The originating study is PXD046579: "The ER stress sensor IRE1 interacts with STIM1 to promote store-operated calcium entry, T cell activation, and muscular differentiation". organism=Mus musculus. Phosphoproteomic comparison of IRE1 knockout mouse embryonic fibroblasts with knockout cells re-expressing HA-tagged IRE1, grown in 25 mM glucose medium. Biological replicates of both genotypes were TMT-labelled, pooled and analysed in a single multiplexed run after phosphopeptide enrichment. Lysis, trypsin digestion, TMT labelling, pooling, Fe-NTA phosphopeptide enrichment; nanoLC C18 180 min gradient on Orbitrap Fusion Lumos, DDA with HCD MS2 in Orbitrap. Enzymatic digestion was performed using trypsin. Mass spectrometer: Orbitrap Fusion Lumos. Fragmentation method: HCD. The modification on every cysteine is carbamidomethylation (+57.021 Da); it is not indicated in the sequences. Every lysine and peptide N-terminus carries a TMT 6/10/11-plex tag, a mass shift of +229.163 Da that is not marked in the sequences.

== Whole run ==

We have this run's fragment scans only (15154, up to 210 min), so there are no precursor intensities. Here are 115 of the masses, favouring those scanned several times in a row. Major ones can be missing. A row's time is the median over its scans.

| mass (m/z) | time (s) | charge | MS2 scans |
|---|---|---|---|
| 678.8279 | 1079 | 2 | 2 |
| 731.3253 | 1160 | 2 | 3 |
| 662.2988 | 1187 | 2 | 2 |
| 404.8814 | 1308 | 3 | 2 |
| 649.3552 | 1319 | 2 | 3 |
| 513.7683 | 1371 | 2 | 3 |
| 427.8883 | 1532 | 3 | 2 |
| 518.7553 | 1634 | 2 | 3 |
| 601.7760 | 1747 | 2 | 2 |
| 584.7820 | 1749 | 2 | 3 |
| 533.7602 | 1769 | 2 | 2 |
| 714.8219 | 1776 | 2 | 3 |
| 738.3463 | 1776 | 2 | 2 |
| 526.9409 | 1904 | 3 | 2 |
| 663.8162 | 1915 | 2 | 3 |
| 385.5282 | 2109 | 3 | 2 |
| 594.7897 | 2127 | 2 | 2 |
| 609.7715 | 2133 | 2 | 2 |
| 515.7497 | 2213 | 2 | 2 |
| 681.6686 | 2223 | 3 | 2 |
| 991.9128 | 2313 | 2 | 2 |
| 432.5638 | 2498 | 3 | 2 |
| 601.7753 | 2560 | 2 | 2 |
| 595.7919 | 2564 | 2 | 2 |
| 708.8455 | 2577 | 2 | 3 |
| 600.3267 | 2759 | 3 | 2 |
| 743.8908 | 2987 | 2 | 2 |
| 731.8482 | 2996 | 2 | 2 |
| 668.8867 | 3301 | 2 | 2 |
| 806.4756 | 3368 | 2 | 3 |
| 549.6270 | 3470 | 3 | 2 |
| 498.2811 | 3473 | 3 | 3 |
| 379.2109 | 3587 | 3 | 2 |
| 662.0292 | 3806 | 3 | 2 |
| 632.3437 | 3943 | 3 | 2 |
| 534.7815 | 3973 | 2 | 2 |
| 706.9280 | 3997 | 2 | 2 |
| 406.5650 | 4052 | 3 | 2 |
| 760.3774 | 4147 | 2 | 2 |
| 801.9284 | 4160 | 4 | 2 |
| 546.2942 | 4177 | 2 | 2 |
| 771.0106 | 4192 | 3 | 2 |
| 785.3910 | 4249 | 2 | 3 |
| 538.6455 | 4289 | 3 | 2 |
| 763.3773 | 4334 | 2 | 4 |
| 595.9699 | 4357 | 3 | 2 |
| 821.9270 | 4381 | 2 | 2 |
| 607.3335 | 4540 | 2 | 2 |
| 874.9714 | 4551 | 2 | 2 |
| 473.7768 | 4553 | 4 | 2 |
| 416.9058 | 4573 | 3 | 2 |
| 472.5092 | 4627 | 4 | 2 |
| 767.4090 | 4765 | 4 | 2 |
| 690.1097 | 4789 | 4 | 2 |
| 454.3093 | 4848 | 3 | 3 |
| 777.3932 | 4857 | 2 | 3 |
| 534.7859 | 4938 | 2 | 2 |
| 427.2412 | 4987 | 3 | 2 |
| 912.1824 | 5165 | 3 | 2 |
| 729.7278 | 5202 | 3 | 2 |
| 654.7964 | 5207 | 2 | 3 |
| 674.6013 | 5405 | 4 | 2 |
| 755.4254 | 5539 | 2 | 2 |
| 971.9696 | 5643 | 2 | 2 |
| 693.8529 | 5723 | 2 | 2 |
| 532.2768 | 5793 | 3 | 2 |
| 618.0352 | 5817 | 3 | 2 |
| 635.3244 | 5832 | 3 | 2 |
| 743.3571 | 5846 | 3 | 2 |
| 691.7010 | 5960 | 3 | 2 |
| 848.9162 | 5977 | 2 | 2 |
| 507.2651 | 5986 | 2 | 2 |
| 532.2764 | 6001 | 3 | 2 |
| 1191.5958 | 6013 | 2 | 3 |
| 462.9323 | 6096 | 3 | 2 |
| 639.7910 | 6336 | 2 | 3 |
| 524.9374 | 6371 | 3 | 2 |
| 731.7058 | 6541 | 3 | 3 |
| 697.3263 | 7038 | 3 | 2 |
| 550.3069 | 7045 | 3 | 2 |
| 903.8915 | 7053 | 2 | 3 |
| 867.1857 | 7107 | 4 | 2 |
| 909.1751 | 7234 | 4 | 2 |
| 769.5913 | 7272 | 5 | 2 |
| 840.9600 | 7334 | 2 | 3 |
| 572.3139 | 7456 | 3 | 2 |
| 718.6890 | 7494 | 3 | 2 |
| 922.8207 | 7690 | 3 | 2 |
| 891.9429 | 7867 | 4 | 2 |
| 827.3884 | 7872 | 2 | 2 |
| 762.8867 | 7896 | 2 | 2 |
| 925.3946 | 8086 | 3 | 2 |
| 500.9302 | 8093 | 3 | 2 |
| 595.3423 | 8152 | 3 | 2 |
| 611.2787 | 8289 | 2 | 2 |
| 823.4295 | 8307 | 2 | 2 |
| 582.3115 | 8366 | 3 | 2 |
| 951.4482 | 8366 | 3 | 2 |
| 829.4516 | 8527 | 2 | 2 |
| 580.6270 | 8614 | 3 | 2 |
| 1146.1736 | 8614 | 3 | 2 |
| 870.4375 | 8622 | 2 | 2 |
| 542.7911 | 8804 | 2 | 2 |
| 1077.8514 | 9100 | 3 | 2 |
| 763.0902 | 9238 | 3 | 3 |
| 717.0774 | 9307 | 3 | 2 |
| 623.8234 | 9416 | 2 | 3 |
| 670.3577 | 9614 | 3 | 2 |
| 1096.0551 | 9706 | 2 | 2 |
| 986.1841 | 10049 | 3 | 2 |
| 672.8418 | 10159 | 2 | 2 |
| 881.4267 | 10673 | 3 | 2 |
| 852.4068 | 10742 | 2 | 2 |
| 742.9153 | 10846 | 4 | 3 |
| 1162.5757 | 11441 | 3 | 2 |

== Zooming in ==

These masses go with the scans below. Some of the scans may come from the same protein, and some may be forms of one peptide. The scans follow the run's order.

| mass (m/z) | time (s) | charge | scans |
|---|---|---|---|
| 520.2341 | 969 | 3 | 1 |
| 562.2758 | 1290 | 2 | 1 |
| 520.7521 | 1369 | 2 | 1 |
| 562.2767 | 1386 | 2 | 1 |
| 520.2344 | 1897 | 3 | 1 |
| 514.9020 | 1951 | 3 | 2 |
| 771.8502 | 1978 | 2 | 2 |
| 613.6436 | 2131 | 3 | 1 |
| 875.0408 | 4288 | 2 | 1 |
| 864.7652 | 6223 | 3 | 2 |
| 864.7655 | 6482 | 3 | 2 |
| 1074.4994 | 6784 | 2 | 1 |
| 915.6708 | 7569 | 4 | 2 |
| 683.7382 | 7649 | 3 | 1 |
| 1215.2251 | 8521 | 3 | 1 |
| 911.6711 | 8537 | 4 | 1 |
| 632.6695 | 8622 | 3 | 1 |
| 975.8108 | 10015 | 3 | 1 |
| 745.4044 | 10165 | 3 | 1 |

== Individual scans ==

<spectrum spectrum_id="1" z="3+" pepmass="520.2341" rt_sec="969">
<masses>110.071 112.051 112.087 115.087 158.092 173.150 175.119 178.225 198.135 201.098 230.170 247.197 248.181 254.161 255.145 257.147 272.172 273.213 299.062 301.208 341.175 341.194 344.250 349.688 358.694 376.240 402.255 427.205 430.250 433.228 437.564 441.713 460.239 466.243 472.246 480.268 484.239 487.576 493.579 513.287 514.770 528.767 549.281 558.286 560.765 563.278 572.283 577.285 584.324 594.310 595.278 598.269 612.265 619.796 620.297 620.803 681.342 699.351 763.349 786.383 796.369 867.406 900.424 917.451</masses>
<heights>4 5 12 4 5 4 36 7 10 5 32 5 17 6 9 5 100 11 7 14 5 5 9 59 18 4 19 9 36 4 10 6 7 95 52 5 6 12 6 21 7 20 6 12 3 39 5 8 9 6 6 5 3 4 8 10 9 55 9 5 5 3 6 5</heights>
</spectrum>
Assignment: AEM(+15.99)ADSNRS(+79.97)PR
Probability correct: 95%
Interpreted peaks:
112.087: immonium R-NH3
158.092: y1-NH3
175.119: y1
230.170: intact tag
254.161: y2-H2O
255.145: y2-NH3
272.172: y2
273.213: a1
301.208: b1
341.194: y3-H3PO4
349.688: y6-H3PO4++
402.255: a2
430.250: b2
487.576: precursor-H3PO4+++
513.287: b3-CH4SO
560.765: b8++
577.285: b3
584.324: b4-CH4SO
699.351: b5-CH4SO
763.349: b5
786.383: b6-CH4SO
900.424: b7-CH4SO

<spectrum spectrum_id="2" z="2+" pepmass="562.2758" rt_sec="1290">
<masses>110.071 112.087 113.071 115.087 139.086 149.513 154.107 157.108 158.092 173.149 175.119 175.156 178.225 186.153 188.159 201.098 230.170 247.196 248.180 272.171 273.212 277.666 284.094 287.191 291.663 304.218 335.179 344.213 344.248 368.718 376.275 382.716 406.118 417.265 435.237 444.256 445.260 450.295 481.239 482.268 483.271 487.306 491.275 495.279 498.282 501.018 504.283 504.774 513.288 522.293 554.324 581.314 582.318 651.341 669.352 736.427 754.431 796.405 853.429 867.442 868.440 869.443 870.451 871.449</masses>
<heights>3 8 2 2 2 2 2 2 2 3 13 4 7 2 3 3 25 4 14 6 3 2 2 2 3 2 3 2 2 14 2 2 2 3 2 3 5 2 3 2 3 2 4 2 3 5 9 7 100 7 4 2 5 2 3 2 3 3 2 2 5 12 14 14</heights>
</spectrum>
Assignment: GGTHSLS(+79.97)R
Probability correct: 95%
Interpreted peaks:
110.071: immonium H
112.087: immonium R-NH3
157.108: y1-H2O
158.092: y1-NH3
175.119: y1
230.170: intact tag
287.191: b1
291.663: b4++
335.179: b5++
344.213: b2
382.716: b6-H2O++
417.265: a3
444.256: y4-H3PO4
445.260: b3
513.288: precursor-H3PO4++
554.324: a4
581.314: y5-H3PO4
582.318: b4
651.341: b5-H2O
669.352: b5

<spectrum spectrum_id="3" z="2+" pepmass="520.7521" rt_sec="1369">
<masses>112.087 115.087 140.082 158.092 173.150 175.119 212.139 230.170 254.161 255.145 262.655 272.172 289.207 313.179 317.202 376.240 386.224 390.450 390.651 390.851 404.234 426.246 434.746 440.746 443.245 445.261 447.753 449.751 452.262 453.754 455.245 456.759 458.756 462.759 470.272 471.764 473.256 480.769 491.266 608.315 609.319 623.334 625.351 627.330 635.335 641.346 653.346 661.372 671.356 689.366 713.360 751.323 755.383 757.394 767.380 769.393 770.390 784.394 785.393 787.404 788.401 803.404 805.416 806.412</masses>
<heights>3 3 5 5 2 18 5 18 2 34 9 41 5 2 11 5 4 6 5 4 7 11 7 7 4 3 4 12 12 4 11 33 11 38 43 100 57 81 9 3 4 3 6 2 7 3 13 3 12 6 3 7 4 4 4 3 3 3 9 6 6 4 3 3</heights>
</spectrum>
Assignment: SSS(+79.97)PTPR
Probability correct: 90%
Also possible: SSSPT(+79.97)PR 10%
Positional isomers that this scan does not fully resolve.
Interpreted peaks for the leading candidate:
112.087: immonium R-NH3
158.092: y1-NH3
175.119: y1
230.170: intact tag
254.161: y2-H2O
255.145: y2-NH3
272.172: y2
289.207: a1
317.202: b1
376.240: a2
386.224: b2-H2O
404.234: b2
452.262: y4-H2O
470.272: y4
471.764: precursor-H3PO4++
473.256: b3-H3PO4
671.356: b5-H3PO4
751.323: b5-H2O

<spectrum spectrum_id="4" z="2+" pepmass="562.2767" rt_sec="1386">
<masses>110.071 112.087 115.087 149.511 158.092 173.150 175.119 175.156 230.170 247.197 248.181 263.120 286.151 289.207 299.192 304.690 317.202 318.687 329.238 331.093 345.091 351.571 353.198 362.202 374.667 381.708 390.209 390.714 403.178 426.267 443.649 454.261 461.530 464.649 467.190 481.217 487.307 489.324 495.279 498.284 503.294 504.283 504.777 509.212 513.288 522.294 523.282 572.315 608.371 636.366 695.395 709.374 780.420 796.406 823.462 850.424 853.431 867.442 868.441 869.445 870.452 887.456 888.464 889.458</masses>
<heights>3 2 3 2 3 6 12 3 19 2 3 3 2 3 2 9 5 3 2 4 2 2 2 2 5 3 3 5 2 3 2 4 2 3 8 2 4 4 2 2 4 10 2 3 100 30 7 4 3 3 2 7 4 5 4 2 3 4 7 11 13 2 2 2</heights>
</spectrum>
Assignment: SHS(+79.97)LSGAR
Probability correct: 99%
Interpreted peaks:
110.071: immonium H
112.087: immonium R-NH3
158.092: y1-NH3
175.119: y1
230.170: intact tag
286.151: y3-NH3
289.207: a1
317.202: b1
318.687: b4-H3PO4++
362.202: b5-H3PO4++
390.209: y4
390.714: b6-H3PO4++
426.267: a2
454.261: b2
503.294: y5
513.288: precursor-H3PO4++
523.282: b3-H3PO4
572.315: y6-H3PO4
636.366: b4-H3PO4
709.374: y7-H3PO4
780.420: b6-H3PO4

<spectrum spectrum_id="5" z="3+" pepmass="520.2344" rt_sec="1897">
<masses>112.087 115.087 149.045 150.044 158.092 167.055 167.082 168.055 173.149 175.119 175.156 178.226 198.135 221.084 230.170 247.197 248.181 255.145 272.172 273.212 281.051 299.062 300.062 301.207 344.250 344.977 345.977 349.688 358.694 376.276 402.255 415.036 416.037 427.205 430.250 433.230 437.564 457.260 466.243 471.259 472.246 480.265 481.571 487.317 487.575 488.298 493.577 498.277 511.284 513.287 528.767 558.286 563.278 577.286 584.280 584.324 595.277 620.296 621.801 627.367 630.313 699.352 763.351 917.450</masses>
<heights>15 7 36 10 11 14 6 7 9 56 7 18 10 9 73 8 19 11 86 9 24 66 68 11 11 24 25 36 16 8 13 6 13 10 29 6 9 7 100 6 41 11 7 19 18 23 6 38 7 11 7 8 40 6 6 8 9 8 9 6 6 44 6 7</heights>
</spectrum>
Same precursor as scan 1, but 15 min later. The peaks in common include that scan's b1, b2, b3, b5, y1 and y2.
Assignment: AEM(+15.99)ADSNRS(+79.97)PR
Probability correct: 55%
Also possible: AEM(+15.99)ADS(+79.97)NRSPR 45%
Positional isomers that this scan does not fully resolve.
Interpreted peaks for the leading candidate:
112.087: immonium R-NH3
158.092: y1-NH3
175.119: y1
230.170: intact tag
255.145: y2-NH3
272.172: y2
273.212: a1
301.207: b1
349.688: y6-H3PO4++
402.255: a2
430.250: b2
487.575: precursor-H3PO4+++
513.287: b3-CH4SO
577.286: b3
584.324: b4-CH4SO
595.277: y4
630.313: b4-H2O
699.352: b5-CH4SO
763.351: b5

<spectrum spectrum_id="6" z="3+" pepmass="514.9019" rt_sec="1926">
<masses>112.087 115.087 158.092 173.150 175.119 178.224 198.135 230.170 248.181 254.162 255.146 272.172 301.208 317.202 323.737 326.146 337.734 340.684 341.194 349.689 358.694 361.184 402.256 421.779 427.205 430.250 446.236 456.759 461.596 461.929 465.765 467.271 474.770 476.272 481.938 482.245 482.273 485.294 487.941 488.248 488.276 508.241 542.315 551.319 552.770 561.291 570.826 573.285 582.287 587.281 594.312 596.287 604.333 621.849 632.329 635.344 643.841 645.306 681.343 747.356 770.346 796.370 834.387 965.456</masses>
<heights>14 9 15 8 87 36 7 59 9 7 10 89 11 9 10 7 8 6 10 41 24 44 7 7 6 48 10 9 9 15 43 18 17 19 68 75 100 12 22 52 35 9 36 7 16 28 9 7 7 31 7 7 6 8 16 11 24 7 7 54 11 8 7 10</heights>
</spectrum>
Against scan 1, this peptide measures about 16.00 Da lighter. The peaks in common include scan 1's b1, b2, y1 and y2. Shifted by that mass, divided by the ion's charge: scan 1's b3 to 561.291, b5 to 747.356, b8++ to 552.770.
Assignment: AEMADSNRS(+79.97)PR
Probability correct: 99%
Interpreted peaks:
112.087: immonium R-NH3
158.092: y1-NH3
175.119: y1
230.170: intact tag
254.162: y2-H2O
255.146: y2-NH3
272.172: y2
301.208: b1
341.194: y3-H3PO4
349.689: y6-H3PO4++
402.256: a2
430.250: b2
482.245: precursor-H3PO4+++
508.241: y9-H3PO4++
552.770: b8++
561.291: b3
587.281: b9-H3PO4++
604.333: a4
632.329: b4
747.356: b5
834.387: b6

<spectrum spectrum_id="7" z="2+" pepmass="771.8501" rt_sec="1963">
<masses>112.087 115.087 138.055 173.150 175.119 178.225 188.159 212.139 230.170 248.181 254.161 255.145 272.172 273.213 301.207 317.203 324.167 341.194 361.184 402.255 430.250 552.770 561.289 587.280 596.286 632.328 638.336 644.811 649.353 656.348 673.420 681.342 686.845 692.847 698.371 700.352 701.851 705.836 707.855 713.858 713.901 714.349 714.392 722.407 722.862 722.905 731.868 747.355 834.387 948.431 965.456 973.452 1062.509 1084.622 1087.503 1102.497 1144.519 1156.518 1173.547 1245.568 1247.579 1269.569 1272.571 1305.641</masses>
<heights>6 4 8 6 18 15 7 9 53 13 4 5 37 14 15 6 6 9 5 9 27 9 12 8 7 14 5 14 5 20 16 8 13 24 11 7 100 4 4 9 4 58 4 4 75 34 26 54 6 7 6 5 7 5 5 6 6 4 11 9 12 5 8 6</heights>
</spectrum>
The same neutral mass as scan 6, in a different charge state. Recurring here: that scan's b2, b3, b4, b5, b6, b8++, y1 and y2.
Assignment: AEMADSNRS(+79.97)PR
Probability correct: 99%
Interpreted peaks:
112.087: immonium R-NH3
175.119: y1
230.170: intact tag
254.161: y2-H2O
255.145: y2-NH3
272.172: y2
273.213: a1
301.207: b1
341.194: y3-H3PO4
402.255: a2
430.250: b2
552.770: b8++
561.289: b3
587.280: b9-H3PO4++
632.328: b4
698.371: y6-H3PO4
722.862: precursor-H3PO4++
747.355: b5
834.387: b6
948.431: b7
1087.503: b8-NH3
1144.519: y10-H3PO4
1173.547: b9-H3PO4

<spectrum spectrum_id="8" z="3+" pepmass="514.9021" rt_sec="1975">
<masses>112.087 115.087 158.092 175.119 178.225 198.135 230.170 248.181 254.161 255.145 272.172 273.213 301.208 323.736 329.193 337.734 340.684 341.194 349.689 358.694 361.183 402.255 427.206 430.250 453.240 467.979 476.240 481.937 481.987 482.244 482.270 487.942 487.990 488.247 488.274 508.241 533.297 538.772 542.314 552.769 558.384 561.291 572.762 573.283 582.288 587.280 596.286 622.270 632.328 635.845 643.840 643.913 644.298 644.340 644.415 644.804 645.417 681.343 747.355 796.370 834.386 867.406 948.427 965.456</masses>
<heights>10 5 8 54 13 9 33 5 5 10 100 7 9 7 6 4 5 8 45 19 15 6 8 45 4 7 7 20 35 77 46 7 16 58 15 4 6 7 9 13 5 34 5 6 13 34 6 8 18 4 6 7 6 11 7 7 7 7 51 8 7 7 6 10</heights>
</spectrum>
Same precursor as scan 6. Recurring here: that scan's b2, b3, b4, b5, b6, b8++, y1 and y2.
Assignment: AEMADSNRS(+79.97)PR
Probability correct: 99%
Interpreted peaks:
112.087: immonium R-NH3
158.092: y1-NH3
175.119: y1
230.170: intact tag
254.161: y2-H2O
255.145: y2-NH3
272.172: y2
273.213: a1
301.208: b1
341.194: y3-H3PO4
349.689: y6-H3PO4++
402.255: a2
430.250: b2
482.244: precursor-H3PO4+++
508.241: y9-H3PO4++
533.297: a3
552.769: b8++
561.291: b3
572.762: y10-H3PO4++
587.280: b9-H3PO4++
632.328: b4
747.355: b5
834.386: b6
948.427: b7

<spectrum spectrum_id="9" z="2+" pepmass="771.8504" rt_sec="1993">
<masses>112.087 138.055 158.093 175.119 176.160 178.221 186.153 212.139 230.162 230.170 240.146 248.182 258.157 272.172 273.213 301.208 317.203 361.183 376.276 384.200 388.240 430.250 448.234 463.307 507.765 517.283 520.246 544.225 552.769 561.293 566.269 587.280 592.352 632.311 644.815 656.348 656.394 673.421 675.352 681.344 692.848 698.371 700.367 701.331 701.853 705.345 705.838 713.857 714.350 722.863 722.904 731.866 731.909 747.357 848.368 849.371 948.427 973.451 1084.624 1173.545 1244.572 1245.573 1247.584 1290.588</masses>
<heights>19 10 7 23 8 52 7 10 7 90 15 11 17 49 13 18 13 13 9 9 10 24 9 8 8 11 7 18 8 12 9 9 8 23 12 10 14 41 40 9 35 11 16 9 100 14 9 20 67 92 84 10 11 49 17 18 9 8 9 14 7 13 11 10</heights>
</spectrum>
Same precursor as scan 7 and at about the same time. The peaks in common include that scan's b1, b2, b3, b5, b7, b8++, y1 and y2.
Assignment: AEMADSNRS(+79.97)PR
Probability correct: 99%
Interpreted peaks:
112.087: immonium R-NH3
158.093: y1-NH3
175.119: y1
230.170: intact tag
272.172: y2
273.213: a1
301.208: b1
430.250: b2
552.769: b8++
561.293: b3
587.280: b9-H3PO4++
698.371: y6-H3PO4
722.863: precursor-H3PO4++
747.357: b5
948.427: b7
1173.545: b9-H3PO4

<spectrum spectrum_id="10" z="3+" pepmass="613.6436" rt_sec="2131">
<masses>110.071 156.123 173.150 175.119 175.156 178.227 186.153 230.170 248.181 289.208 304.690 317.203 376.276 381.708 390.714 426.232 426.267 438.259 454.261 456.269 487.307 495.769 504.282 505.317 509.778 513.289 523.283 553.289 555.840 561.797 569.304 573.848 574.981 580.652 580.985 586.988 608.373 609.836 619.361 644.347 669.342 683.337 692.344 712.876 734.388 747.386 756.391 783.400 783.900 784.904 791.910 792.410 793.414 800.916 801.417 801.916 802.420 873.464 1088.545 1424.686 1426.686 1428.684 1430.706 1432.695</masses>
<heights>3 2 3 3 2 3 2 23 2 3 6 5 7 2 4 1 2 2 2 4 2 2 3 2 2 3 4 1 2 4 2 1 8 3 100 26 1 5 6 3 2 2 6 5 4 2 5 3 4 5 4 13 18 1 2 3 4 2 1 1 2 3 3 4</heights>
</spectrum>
Assignment: SHS(+79.97)LSGARDNEK
Probability correct: 98%
Interpreted peaks:
110.071: immonium H
230.170: intact tag
289.208: a1
317.203: b1
376.276: y1
390.714: b6-H3PO4++
426.232: b7-H3PO4++
426.267: a2
454.261: b2
487.307: y2-H2O
504.282: b8-H3PO4++
505.317: y2
509.778: y7++
523.283: b3-H3PO4
553.289: y8++
561.797: b9-H3PO4++
580.985: precursor-H3PO4+++
609.836: y9++
619.361: y3
644.347: y10-H3PO4++
683.337: b11-H3PO4++
712.876: y11-H3PO4++
734.388: y4
873.464: y5-NH3
1088.545: y8-NH3

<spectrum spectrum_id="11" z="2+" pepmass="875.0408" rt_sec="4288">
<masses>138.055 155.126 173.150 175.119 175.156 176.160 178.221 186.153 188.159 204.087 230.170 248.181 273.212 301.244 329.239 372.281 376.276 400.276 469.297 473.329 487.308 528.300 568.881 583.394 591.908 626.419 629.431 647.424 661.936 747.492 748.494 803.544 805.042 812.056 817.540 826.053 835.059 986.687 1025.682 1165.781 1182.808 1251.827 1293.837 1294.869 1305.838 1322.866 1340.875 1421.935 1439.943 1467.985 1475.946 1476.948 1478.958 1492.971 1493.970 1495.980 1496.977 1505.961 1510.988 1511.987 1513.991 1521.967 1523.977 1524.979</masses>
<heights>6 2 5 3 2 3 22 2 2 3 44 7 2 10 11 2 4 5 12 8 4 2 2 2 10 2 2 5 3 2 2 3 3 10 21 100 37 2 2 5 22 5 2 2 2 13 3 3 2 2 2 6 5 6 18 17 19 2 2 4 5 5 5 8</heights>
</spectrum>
Assignment: VAS(+79.97)PVKRPK
Probability correct: 99%
Interpreted peaks:
230.170: intact tag
301.244: a1
329.239: b1
372.281: a2
376.276: y1
400.276: b2
469.297: b3-H3PO4
473.329: y2
583.394: y6-NH3++
591.908: y6++
626.419: y7-H3PO4++
629.431: y3
661.936: y8-H3PO4++
826.053: precursor-H3PO4++
986.687: y4
1165.781: y6-NH3
1182.808: y6
1251.827: y7-H3PO4
1322.866: y8-H3PO4

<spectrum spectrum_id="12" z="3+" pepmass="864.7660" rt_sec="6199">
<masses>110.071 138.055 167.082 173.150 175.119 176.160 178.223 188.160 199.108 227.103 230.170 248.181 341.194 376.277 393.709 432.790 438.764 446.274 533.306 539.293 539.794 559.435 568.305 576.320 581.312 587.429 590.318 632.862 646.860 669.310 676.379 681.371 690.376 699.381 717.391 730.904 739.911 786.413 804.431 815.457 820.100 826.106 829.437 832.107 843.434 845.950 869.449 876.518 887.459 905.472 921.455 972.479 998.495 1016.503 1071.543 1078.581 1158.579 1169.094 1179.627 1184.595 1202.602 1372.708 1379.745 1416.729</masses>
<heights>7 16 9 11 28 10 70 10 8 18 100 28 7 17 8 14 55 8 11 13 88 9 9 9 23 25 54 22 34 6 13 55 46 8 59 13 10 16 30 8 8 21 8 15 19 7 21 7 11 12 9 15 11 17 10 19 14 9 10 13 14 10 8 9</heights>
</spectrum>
Assignment: SKSDSDTLSVETS(+79.97)PSSVATR
Probability correct: 90%
Also possible: SKSDSDTLSVET(+79.97)SPSSVATR 5%
Positional isomers that this scan does not fully resolve.
Interpreted peaks for the leading candidate:
175.119: y1
230.170: intact tag
393.709: y8-H3PO4++
438.764: b4++
446.274: y4
533.306: y5
539.794: b6++
581.312: b7-H2O++
590.318: b7++
646.860: b8++
681.371: b9-H2O++
690.376: b9++
699.381: y7-H2O
717.391: y7
730.904: b10-H2O++
739.911: b10++
786.413: y8-H3PO4
804.431: b11++
832.107: precursor-H3PO4+++
845.950: b12-H2O++
876.518: b4
887.459: y9-H3PO4
1016.503: y10-H3PO4
1078.581: b6
1179.627: b7
1202.602: y12-H3PO4
1379.745: b9
1416.729: y14-H3PO4

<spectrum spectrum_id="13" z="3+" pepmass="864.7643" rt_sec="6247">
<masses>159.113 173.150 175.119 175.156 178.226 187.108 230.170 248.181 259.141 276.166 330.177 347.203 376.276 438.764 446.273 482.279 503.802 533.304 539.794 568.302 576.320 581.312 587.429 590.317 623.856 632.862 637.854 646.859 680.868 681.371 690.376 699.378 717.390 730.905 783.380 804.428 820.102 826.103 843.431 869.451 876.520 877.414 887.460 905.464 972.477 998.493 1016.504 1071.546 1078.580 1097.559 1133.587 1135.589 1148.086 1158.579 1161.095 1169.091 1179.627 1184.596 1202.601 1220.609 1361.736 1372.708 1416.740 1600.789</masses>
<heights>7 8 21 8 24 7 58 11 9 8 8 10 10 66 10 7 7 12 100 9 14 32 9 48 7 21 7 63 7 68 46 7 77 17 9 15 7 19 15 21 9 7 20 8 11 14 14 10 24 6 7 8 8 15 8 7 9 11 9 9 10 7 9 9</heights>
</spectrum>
Same precursor as scan 12. A modification may sit on another residue here, which would move the fragments between the two sites. The peaks in common include that scan's b6++, b7, b7++, b8++, y1, y4, y5 and y7.
Assignment: SKSDSDTLS(+79.97)VETSPSSVATR
Probability correct: 75%
Also possible: SKSDSDTLSVETS(+79.97)PSSVATR 15%
Positional isomers that this scan does not fully resolve.
Interpreted peaks for the leading candidate:
159.113: internal-SV-CO
175.119: y1
187.108: internal-SV
230.170: intact tag
259.141: y2-NH3
276.166: y2
330.177: y3-NH3
347.203: y3
438.764: b4++
446.273: y4
482.279: b5++
533.304: y5
539.794: b6++
581.312: b7-H2O++
590.317: b7++
637.854: b8-H2O++
646.859: b8++
681.371: b9-H3PO4++
699.378: y7-H2O
717.390: y7
730.905: b10-H3PO4++
804.428: y8
876.520: b4
887.460: y9-H2O
905.464: y9
1016.504: y10-H2O
1078.580: b6
1133.587: y11
1179.627: b7
1202.601: y12-H3PO4
1361.736: b9-H3PO4
1416.740: y14-H3PO4

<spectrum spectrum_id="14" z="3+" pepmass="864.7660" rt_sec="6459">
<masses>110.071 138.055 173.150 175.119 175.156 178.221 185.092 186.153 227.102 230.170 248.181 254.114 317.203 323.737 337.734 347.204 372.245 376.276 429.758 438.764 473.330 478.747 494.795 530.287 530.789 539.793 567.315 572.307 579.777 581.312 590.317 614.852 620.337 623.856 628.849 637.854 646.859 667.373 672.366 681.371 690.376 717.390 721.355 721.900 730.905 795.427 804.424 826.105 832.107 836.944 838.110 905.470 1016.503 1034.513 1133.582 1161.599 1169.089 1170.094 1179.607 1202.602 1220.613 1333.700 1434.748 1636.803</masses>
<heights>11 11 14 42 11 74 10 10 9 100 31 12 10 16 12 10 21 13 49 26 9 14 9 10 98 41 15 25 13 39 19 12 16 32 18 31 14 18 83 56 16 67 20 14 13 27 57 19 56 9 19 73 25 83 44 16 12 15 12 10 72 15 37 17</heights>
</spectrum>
Assignment: SKS(+79.97)DSDTLSVETSPSSVATR
Probability correct: 85%
Also possible: S(+79.97)KSDSDTLSVETSPSSVATR 15%
Positional isomers that this scan does not fully resolve.
Interpreted peaks for the leading candidate:
175.119: y1
185.092: internal-SP
230.170: intact tag
317.203: b1
337.734: b2++
347.204: y3
372.245: b3-H3PO4++
429.758: b4-H3PO4++
478.747: b4++
530.789: b6-H3PO4++
579.777: b6++
581.312: b7-H3PO4++
620.337: y6
637.854: b8-H3PO4++
681.371: b9-H3PO4++
717.390: y7
721.355: b9-H2O++
730.905: b10-H3PO4++
795.427: b11-H3PO4++
804.424: y8
832.107: precursor-H3PO4+++
905.470: y9
1016.503: y10-H2O
1034.513: y10
1133.582: y11
1202.602: y12-H2O
1220.613: y12
1333.700: y13
1434.748: y14
1636.803: y16

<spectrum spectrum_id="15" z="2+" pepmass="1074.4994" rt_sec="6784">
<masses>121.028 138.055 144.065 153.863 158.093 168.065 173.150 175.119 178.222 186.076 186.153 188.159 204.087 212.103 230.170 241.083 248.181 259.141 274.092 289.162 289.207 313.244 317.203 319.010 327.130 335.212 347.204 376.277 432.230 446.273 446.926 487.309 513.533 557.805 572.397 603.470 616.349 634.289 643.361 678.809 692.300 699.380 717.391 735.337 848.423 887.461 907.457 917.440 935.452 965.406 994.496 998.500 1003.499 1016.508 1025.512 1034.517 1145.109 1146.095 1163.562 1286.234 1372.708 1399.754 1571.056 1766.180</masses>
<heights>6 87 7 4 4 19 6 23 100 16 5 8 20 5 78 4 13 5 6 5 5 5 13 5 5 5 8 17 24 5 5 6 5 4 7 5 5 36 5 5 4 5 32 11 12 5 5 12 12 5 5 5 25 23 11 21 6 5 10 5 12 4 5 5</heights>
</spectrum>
Compared with scan 12, the neutral mass is about 444.29 Da lighter. The peaks in common include that scan's y1, y4 and y7. Shifted by that mass: scan 12's b4 to 432.230 (b2 here), b6 to 634.289 (b4 here), b7 to 735.337 (b5 here), b9 to 935.452 (b7 here).
Assignment: SDSDTLSVETS(+79.97)PSSVATR
Probability correct: 90%
Interpreted peaks:
158.093: y1-NH3
175.119: y1
230.170: intact tag
259.141: y2-NH3
289.207: a1
317.203: b1
347.204: y3
432.230: b2
446.273: y4
634.289: b4
699.380: y7-H2O
717.391: y7
735.337: b5
848.423: b6
887.461: y9-H3PO4
907.457: a7
917.440: b7-H2O
935.452: b7
1016.508: b8-H2O
1025.512: precursor-H3PO4++
1034.517: b8
1163.562: b9

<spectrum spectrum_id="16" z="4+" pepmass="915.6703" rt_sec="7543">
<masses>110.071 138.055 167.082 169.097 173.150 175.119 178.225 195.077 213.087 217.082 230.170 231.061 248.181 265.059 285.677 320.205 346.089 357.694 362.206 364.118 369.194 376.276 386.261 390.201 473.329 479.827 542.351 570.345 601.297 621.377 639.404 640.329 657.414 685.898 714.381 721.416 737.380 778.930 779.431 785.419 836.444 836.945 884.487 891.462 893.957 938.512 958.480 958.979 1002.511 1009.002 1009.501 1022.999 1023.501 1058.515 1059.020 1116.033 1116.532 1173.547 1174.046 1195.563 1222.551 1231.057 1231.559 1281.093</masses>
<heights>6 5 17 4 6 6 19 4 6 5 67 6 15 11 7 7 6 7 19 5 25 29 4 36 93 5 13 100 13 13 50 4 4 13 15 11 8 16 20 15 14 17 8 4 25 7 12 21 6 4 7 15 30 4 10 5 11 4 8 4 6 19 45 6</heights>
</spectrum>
Assignment: CPNLAVKEADDDEEADDDVSEM(+15.99)PS(+79.97)PK
Probability correct: 99%
Interpreted peaks:
217.082: internal-SE
230.170: intact tag
231.061: internal-DD
265.059: internal-PS(+79.97)
320.205: y4-H3PO4++
346.089: internal-DDD
362.206: a1
364.118: internal-SEM(+15.99)
369.194: y4++
376.276: y1
390.201: b1
473.329: y2
542.351: y3-H3PO4
601.297: b3
621.377: b7++
639.404: y4-H3PO4
640.329: y3
657.414: internal-AVKE
685.898: b8++
714.381: b4
721.416: b9++
737.380: y4
778.930: b10++
779.431: b10++ iso1
785.419: b5
836.444: b11++
836.945: b11++ iso1
884.487: b6
893.957: b12++
958.480: b13++
958.979: b13++ iso1
1002.511: y7-H3PO4
1022.999: b14++
1023.501: b14++ iso1
1058.515: b15++
1059.020: b15++ iso1
1116.033: b16++
1116.532: b16++ iso1
1173.547: b17++
1174.046: b17++ iso1
1222.551: b18-NH3++
1231.057: b18++
1231.559: b18++ iso1

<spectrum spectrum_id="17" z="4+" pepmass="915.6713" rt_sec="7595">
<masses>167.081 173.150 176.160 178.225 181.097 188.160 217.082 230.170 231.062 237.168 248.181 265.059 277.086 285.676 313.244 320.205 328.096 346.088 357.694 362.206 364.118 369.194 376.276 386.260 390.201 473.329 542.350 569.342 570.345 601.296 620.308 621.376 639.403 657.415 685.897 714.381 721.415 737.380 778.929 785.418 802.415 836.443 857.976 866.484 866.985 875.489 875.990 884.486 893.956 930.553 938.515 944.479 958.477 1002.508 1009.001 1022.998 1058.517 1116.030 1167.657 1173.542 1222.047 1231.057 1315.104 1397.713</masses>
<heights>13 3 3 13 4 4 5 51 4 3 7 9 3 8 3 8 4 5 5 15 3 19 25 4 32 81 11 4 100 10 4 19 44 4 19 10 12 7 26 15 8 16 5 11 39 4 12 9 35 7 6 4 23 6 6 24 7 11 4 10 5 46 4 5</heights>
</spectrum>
Same precursor as scan 16. Shared peaks include that scan's b15++, b16++, b17++, b18++, y1, y2, y4 and y4++.
Assignment: CPNLAVKEADDDEEADDDVSEM(+15.99)PS(+79.97)PK
Probability correct: 99%
Interpreted peaks:
217.082: internal-SE
230.170: intact tag
231.062: internal-DD
237.168: y2++
265.059: internal-PS(+79.97)
277.086: internal-EM(+15.99)
320.205: y4-H3PO4++
346.088: internal-DDD
362.206: a1
364.118: internal-SEM(+15.99)
369.194: y4++
376.276: y1
390.201: b1
473.329: y2
542.350: y3-H3PO4
601.296: b3
621.376: b7++
639.403: y4-H3PO4
657.415: internal-AVKE
685.897: b8++
714.381: b4
721.415: b9++
737.380: y4
778.929: b10++
785.418: b5
836.443: b11++
866.484: b6-H2O
884.486: b6
893.956: b12++
958.477: b13++
1002.508: y7-H3PO4
1022.998: b14++
1058.517: b15++
1116.030: b16++
1173.542: b17++
1222.047: b18-H2O++
1231.057: b18++
1315.104: b20-H2O++

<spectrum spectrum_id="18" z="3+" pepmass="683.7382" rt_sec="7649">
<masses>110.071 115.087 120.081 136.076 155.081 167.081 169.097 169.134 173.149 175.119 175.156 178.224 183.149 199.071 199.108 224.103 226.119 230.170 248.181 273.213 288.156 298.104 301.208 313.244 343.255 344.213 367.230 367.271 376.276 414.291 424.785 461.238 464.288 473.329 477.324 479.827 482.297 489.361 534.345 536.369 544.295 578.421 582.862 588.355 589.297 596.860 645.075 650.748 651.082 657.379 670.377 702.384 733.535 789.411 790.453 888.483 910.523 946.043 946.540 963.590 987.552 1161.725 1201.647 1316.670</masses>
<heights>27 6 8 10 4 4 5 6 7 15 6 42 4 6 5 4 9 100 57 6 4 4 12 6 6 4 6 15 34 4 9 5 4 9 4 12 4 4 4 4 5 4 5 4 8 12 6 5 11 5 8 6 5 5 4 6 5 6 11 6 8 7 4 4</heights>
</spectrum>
Assignment: ACQLSVVVDDKK
Probability correct: 99%
Interpreted peaks:
230.170: intact tag
273.213: a1
301.208: b1
367.271: y2++
376.276: y1
424.785: y3++
461.238: b2
482.297: y4++
589.297: b3
702.384: b4
733.535: y2
789.411: b5
888.483: b6
963.590: y4
987.552: b7
1161.725: y6
1201.647: b9
1316.670: b10

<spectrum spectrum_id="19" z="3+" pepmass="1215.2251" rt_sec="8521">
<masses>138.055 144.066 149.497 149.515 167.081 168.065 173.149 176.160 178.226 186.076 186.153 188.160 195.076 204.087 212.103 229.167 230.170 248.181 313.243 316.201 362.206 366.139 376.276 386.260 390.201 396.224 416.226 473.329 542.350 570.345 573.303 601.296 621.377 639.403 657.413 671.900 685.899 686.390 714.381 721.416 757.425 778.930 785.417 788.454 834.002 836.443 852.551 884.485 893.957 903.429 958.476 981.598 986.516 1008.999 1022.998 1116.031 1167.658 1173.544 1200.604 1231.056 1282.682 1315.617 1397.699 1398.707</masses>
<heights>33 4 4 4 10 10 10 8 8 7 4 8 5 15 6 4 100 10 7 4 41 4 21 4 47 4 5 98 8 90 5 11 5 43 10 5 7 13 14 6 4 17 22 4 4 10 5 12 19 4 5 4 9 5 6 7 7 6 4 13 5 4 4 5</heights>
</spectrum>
Compared with scan 16, the neutral mass is about 16.00 Da lighter. The peaks in common include that scan's b12++, b13++, b14++, b16++, b17++, b18++, y1 and y2.
Assignment: CPNLAVKEADDDEEADDDVSEMPS(+79.97)PK
Probability correct: 65%
Also possible: CPNLAVKEADDDEEADDDVS(+79.97)EMPSPK 35%
Positional isomers that this scan does not fully resolve.
Interpreted peaks for the leading candidate:
212.103: internal-PN
230.170: intact tag
362.206: a1
376.276: y1
390.201: b1
396.224: internal-PNLA
473.329: y2
542.350: y3-H3PO4
573.303: a3
601.296: b3
621.377: b7++
639.403: y4-H3PO4
657.413: internal-AVKE
685.899: b8++
686.390: a4
714.381: b4
721.416: b9++
757.425: a5
778.930: b10++
785.417: b5
836.443: b11++
852.551: internal-PNLAVK
884.485: b6
893.957: b12++
958.476: b13++
986.516: y7-H3PO4
1022.998: b14++
1116.031: b16++
1173.544: b17++
1200.604: y9-H3PO4
1231.056: b18++

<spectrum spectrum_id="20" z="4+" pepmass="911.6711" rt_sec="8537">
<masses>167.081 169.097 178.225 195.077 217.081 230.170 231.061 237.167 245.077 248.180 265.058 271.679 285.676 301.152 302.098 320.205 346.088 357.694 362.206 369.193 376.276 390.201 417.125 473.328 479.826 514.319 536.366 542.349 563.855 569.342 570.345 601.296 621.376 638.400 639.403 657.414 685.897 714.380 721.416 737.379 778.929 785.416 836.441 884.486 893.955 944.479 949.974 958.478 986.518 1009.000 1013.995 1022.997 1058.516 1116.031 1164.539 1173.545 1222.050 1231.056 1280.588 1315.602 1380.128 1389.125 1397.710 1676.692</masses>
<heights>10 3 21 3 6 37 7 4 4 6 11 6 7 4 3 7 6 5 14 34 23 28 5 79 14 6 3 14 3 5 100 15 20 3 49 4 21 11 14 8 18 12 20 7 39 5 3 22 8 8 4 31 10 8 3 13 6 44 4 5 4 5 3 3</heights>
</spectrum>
Relative to scan 16, the neutral mass is about 16.00 Da lighter. The peaks in common include that scan's b15++, b16++, b17++, b18++, y1, y2, y4 and y4++.
Assignment: CPNLAVKEADDDEEADDDVSEMPS(+79.97)PK
Probability correct: 99%
Interpreted peaks:
217.081: internal-SE
230.170: intact tag
231.061: internal-DD
237.167: y2++
245.077: internal-DE
265.058: internal-PS(+79.97)
271.679: y3-H3PO4++
302.098: internal-ADD
320.205: y4-H3PO4++
346.088: internal-DDD
362.206: a1
369.193: y4++
376.276: y1
390.201: b1
417.125: internal-ADDD
473.328: y2
542.349: y3-H3PO4
601.296: b3
621.376: b7++
639.403: y4-H3PO4
657.414: internal-AVKE
685.897: b8++
714.380: b4
721.416: b9++
737.379: y4
778.929: b10++
785.416: b5
836.441: b11++
884.486: b6
893.955: b12++
958.478: b13++
986.518: y7-H3PO4
1013.995: b14-H2O++
1022.997: b14++
1058.516: b15++
1116.031: b16++
1164.539: b17-H2O++
1173.545: b17++
1222.050: b18-H2O++
1231.056: b18++
1280.588: b19++
1315.602: b20-NH3++

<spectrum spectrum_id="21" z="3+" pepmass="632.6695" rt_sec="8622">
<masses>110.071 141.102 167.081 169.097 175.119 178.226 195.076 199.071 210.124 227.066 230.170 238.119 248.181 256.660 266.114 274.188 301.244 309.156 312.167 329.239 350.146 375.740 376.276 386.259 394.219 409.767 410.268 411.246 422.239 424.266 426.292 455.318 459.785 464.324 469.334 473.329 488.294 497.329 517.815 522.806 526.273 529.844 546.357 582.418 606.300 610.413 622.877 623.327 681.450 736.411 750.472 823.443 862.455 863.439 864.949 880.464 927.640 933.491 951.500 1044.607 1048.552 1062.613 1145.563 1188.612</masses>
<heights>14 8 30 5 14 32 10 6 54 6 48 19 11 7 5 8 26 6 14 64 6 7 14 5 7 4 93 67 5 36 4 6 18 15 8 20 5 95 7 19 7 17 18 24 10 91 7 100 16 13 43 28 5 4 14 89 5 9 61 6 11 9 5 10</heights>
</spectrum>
Assignment: VPALAS(+79.97)PAGSLPDHVR
Probability correct: 99%
Interpreted peaks:
110.071: immonium H
141.102: internal-PA-CO
169.097: internal-PA
175.119: y1
230.170: intact tag
274.188: y2
301.244: a1
312.167: y5++
329.239: b1
350.146: internal-PDH
394.219: y3-NH3
411.246: y3
426.292: b2
469.334: a3
497.329: b3
526.273: y4
582.418: a4
606.300: y5-NH3
610.413: b4
623.327: y5
681.450: b5
736.411: y6
750.472: b6-H3PO4
823.443: y7
862.455: y8-H2O
863.439: y8-NH3
880.464: y8
933.491: y9-H2O
951.500: y9
1048.552: y10
1062.613: b10-H3PO4
1188.612: y12-H3PO4

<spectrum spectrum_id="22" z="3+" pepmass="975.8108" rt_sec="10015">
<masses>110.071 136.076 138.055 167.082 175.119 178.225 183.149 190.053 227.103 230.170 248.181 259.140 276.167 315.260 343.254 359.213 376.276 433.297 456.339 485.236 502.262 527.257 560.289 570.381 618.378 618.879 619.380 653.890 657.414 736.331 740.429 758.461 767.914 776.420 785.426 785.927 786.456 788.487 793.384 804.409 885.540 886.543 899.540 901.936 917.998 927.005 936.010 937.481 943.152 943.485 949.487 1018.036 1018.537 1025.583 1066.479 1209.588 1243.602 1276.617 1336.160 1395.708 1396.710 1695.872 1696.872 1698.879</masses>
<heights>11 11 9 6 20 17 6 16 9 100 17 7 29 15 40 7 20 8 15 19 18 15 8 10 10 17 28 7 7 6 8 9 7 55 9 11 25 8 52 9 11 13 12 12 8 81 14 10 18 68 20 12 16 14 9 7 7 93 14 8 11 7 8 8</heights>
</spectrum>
Assignment: LINSELGS(+79.97)PSRADPLSADYQPETR
Probability correct: 98%
Interpreted peaks:
136.076: immonium Y
175.119: y1
227.103: internal-PE
230.170: intact tag
259.140: y2-NH3
276.167: y2
315.260: a1
343.254: b1
456.339: b2
485.236: y4-NH3
502.262: y4
527.257: internal-PSRAD
570.381: b3
657.414: b4
758.461: a5
776.420: b13-H3PO4++
786.456: b5
793.384: y6
899.540: b6
901.936: y16++
943.152: precursor-H3PO4+++
1018.036: b18-H3PO4++
1018.537: b18-H3PO4++ iso1
1025.583: b8-H3PO4
1066.479: y9
1276.617: y11

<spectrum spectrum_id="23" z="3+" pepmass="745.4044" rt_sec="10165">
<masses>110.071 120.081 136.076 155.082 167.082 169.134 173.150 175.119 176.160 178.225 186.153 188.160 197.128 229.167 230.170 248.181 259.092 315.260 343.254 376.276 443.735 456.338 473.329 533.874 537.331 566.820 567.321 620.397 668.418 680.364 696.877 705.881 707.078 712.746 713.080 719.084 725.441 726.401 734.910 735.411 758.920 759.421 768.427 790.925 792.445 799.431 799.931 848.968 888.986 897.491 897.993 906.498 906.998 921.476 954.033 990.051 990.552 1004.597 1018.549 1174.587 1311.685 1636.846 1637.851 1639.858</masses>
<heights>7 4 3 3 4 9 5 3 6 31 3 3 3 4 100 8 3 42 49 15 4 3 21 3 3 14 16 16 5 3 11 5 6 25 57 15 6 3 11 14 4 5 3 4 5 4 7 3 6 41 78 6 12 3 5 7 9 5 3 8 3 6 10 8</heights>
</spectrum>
Assignment: IPVEGPLS(+79.97)PSRGDFPK
Probability correct: 99%
Interpreted peaks:
120.081: immonium F
230.170: intact tag
315.260: a1
343.254: b1
376.276: y1
473.329: y2
566.820: y8++
567.321: y8++ iso1
620.397: y3
668.418: b4
712.746: precursor-H3PO4+++
713.080: precursor-H3PO4+++ iso1
725.441: b5
734.910: y12-H3PO4++
735.411: y12-H3PO4++ iso1
758.920: b13-H3PO4++
759.421: b13-H3PO4++ iso1
792.445: y5
799.431: y13-H3PO4++
799.931: y13-H3PO4++ iso1
848.968: y14-H3PO4++
897.491: y15-H3PO4++
897.993: y15-H3PO4++ iso1
1004.597: b8-H3PO4
1018.549: y7-NH3

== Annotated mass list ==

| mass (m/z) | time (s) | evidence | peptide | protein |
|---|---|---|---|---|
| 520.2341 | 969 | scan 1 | AEM(+15.99)ADSNRS(+79.97)PR | Dnmt1 |
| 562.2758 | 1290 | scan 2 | GGTHSLS(+79.97)R | Tmem184b |
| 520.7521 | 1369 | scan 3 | SSS(+79.97)PTPR (site uncertain) | Jade3 |
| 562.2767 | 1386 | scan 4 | SHS(+79.97)LSGAR | Tmem184b |
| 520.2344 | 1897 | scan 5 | AEM(+15.99)ADSNRS(+79.97)PR (site uncertain) | Dnmt1 |
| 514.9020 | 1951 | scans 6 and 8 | AEMADSNRS(+79.97)PR | Dnmt1 |
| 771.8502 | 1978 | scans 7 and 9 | AEMADSNRS(+79.97)PR | Dnmt1 |
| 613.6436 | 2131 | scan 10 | SHS(+79.97)LSGARDNEK | Tmem184b |
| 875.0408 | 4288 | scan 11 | VAS(+79.97)PVKRPK | Dnmt1 |
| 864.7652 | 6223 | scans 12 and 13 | SKSDSDTLSVETS(+79.97)PSSVATR (site uncertain) | Dnmt1 |
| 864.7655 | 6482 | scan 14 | SKS(+79.97)DSDTLSVETSPSSVATR (site uncertain) | Dnmt1 |
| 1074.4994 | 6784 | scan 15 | SDSDTLSVETS(+79.97)PSSVATR | Dnmt1 |
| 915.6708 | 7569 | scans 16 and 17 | CPNLAVKEADDDEEADDDVSEM(+15.99)PS(+79.97)PK | Dnmt1 |
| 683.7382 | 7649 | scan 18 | ACQLSVVVDDKK | Dnmt1 |
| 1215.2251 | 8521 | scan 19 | CPNLAVKEADDDEEADDDVSEMPS(+79.97)PK (site uncertain) | Dnmt1 |
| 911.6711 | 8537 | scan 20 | CPNLAVKEADDDEEADDDVSEMPS(+79.97)PK | Dnmt1 |
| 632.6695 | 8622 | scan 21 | VPALAS(+79.97)PAGSLPDHVR | Dnmt1 |
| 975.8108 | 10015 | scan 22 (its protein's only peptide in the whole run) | LINSELGS(+79.97)PSRADPLSADYQPETR | Hgsnat (rests on one peptide) |
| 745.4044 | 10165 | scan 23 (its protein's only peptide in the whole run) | IPVEGPLS(+79.97)PSRGDFPK | Bcl9 (rests on one peptide) |

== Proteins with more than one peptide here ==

- Scans 1, 5, 6, 7, 8, 9, 11, 12, 13, 14, 15, 16, 17, 18, 19, 20 and 21: 7 peptides of DNA (cytosine-5)-methyltransferase 1 (Dnmt1, P13864). These scans cover residues 10-25, 117-127, 138-157, 694-719, 956-964 and 1341-1352 of its 1620 residues.
- Scans 2, 4 and 10: 3 peptides of Transmembrane protein 184B (Tmem184b, Q8BG09). These scans cover residues 378-397 of its 407 residues.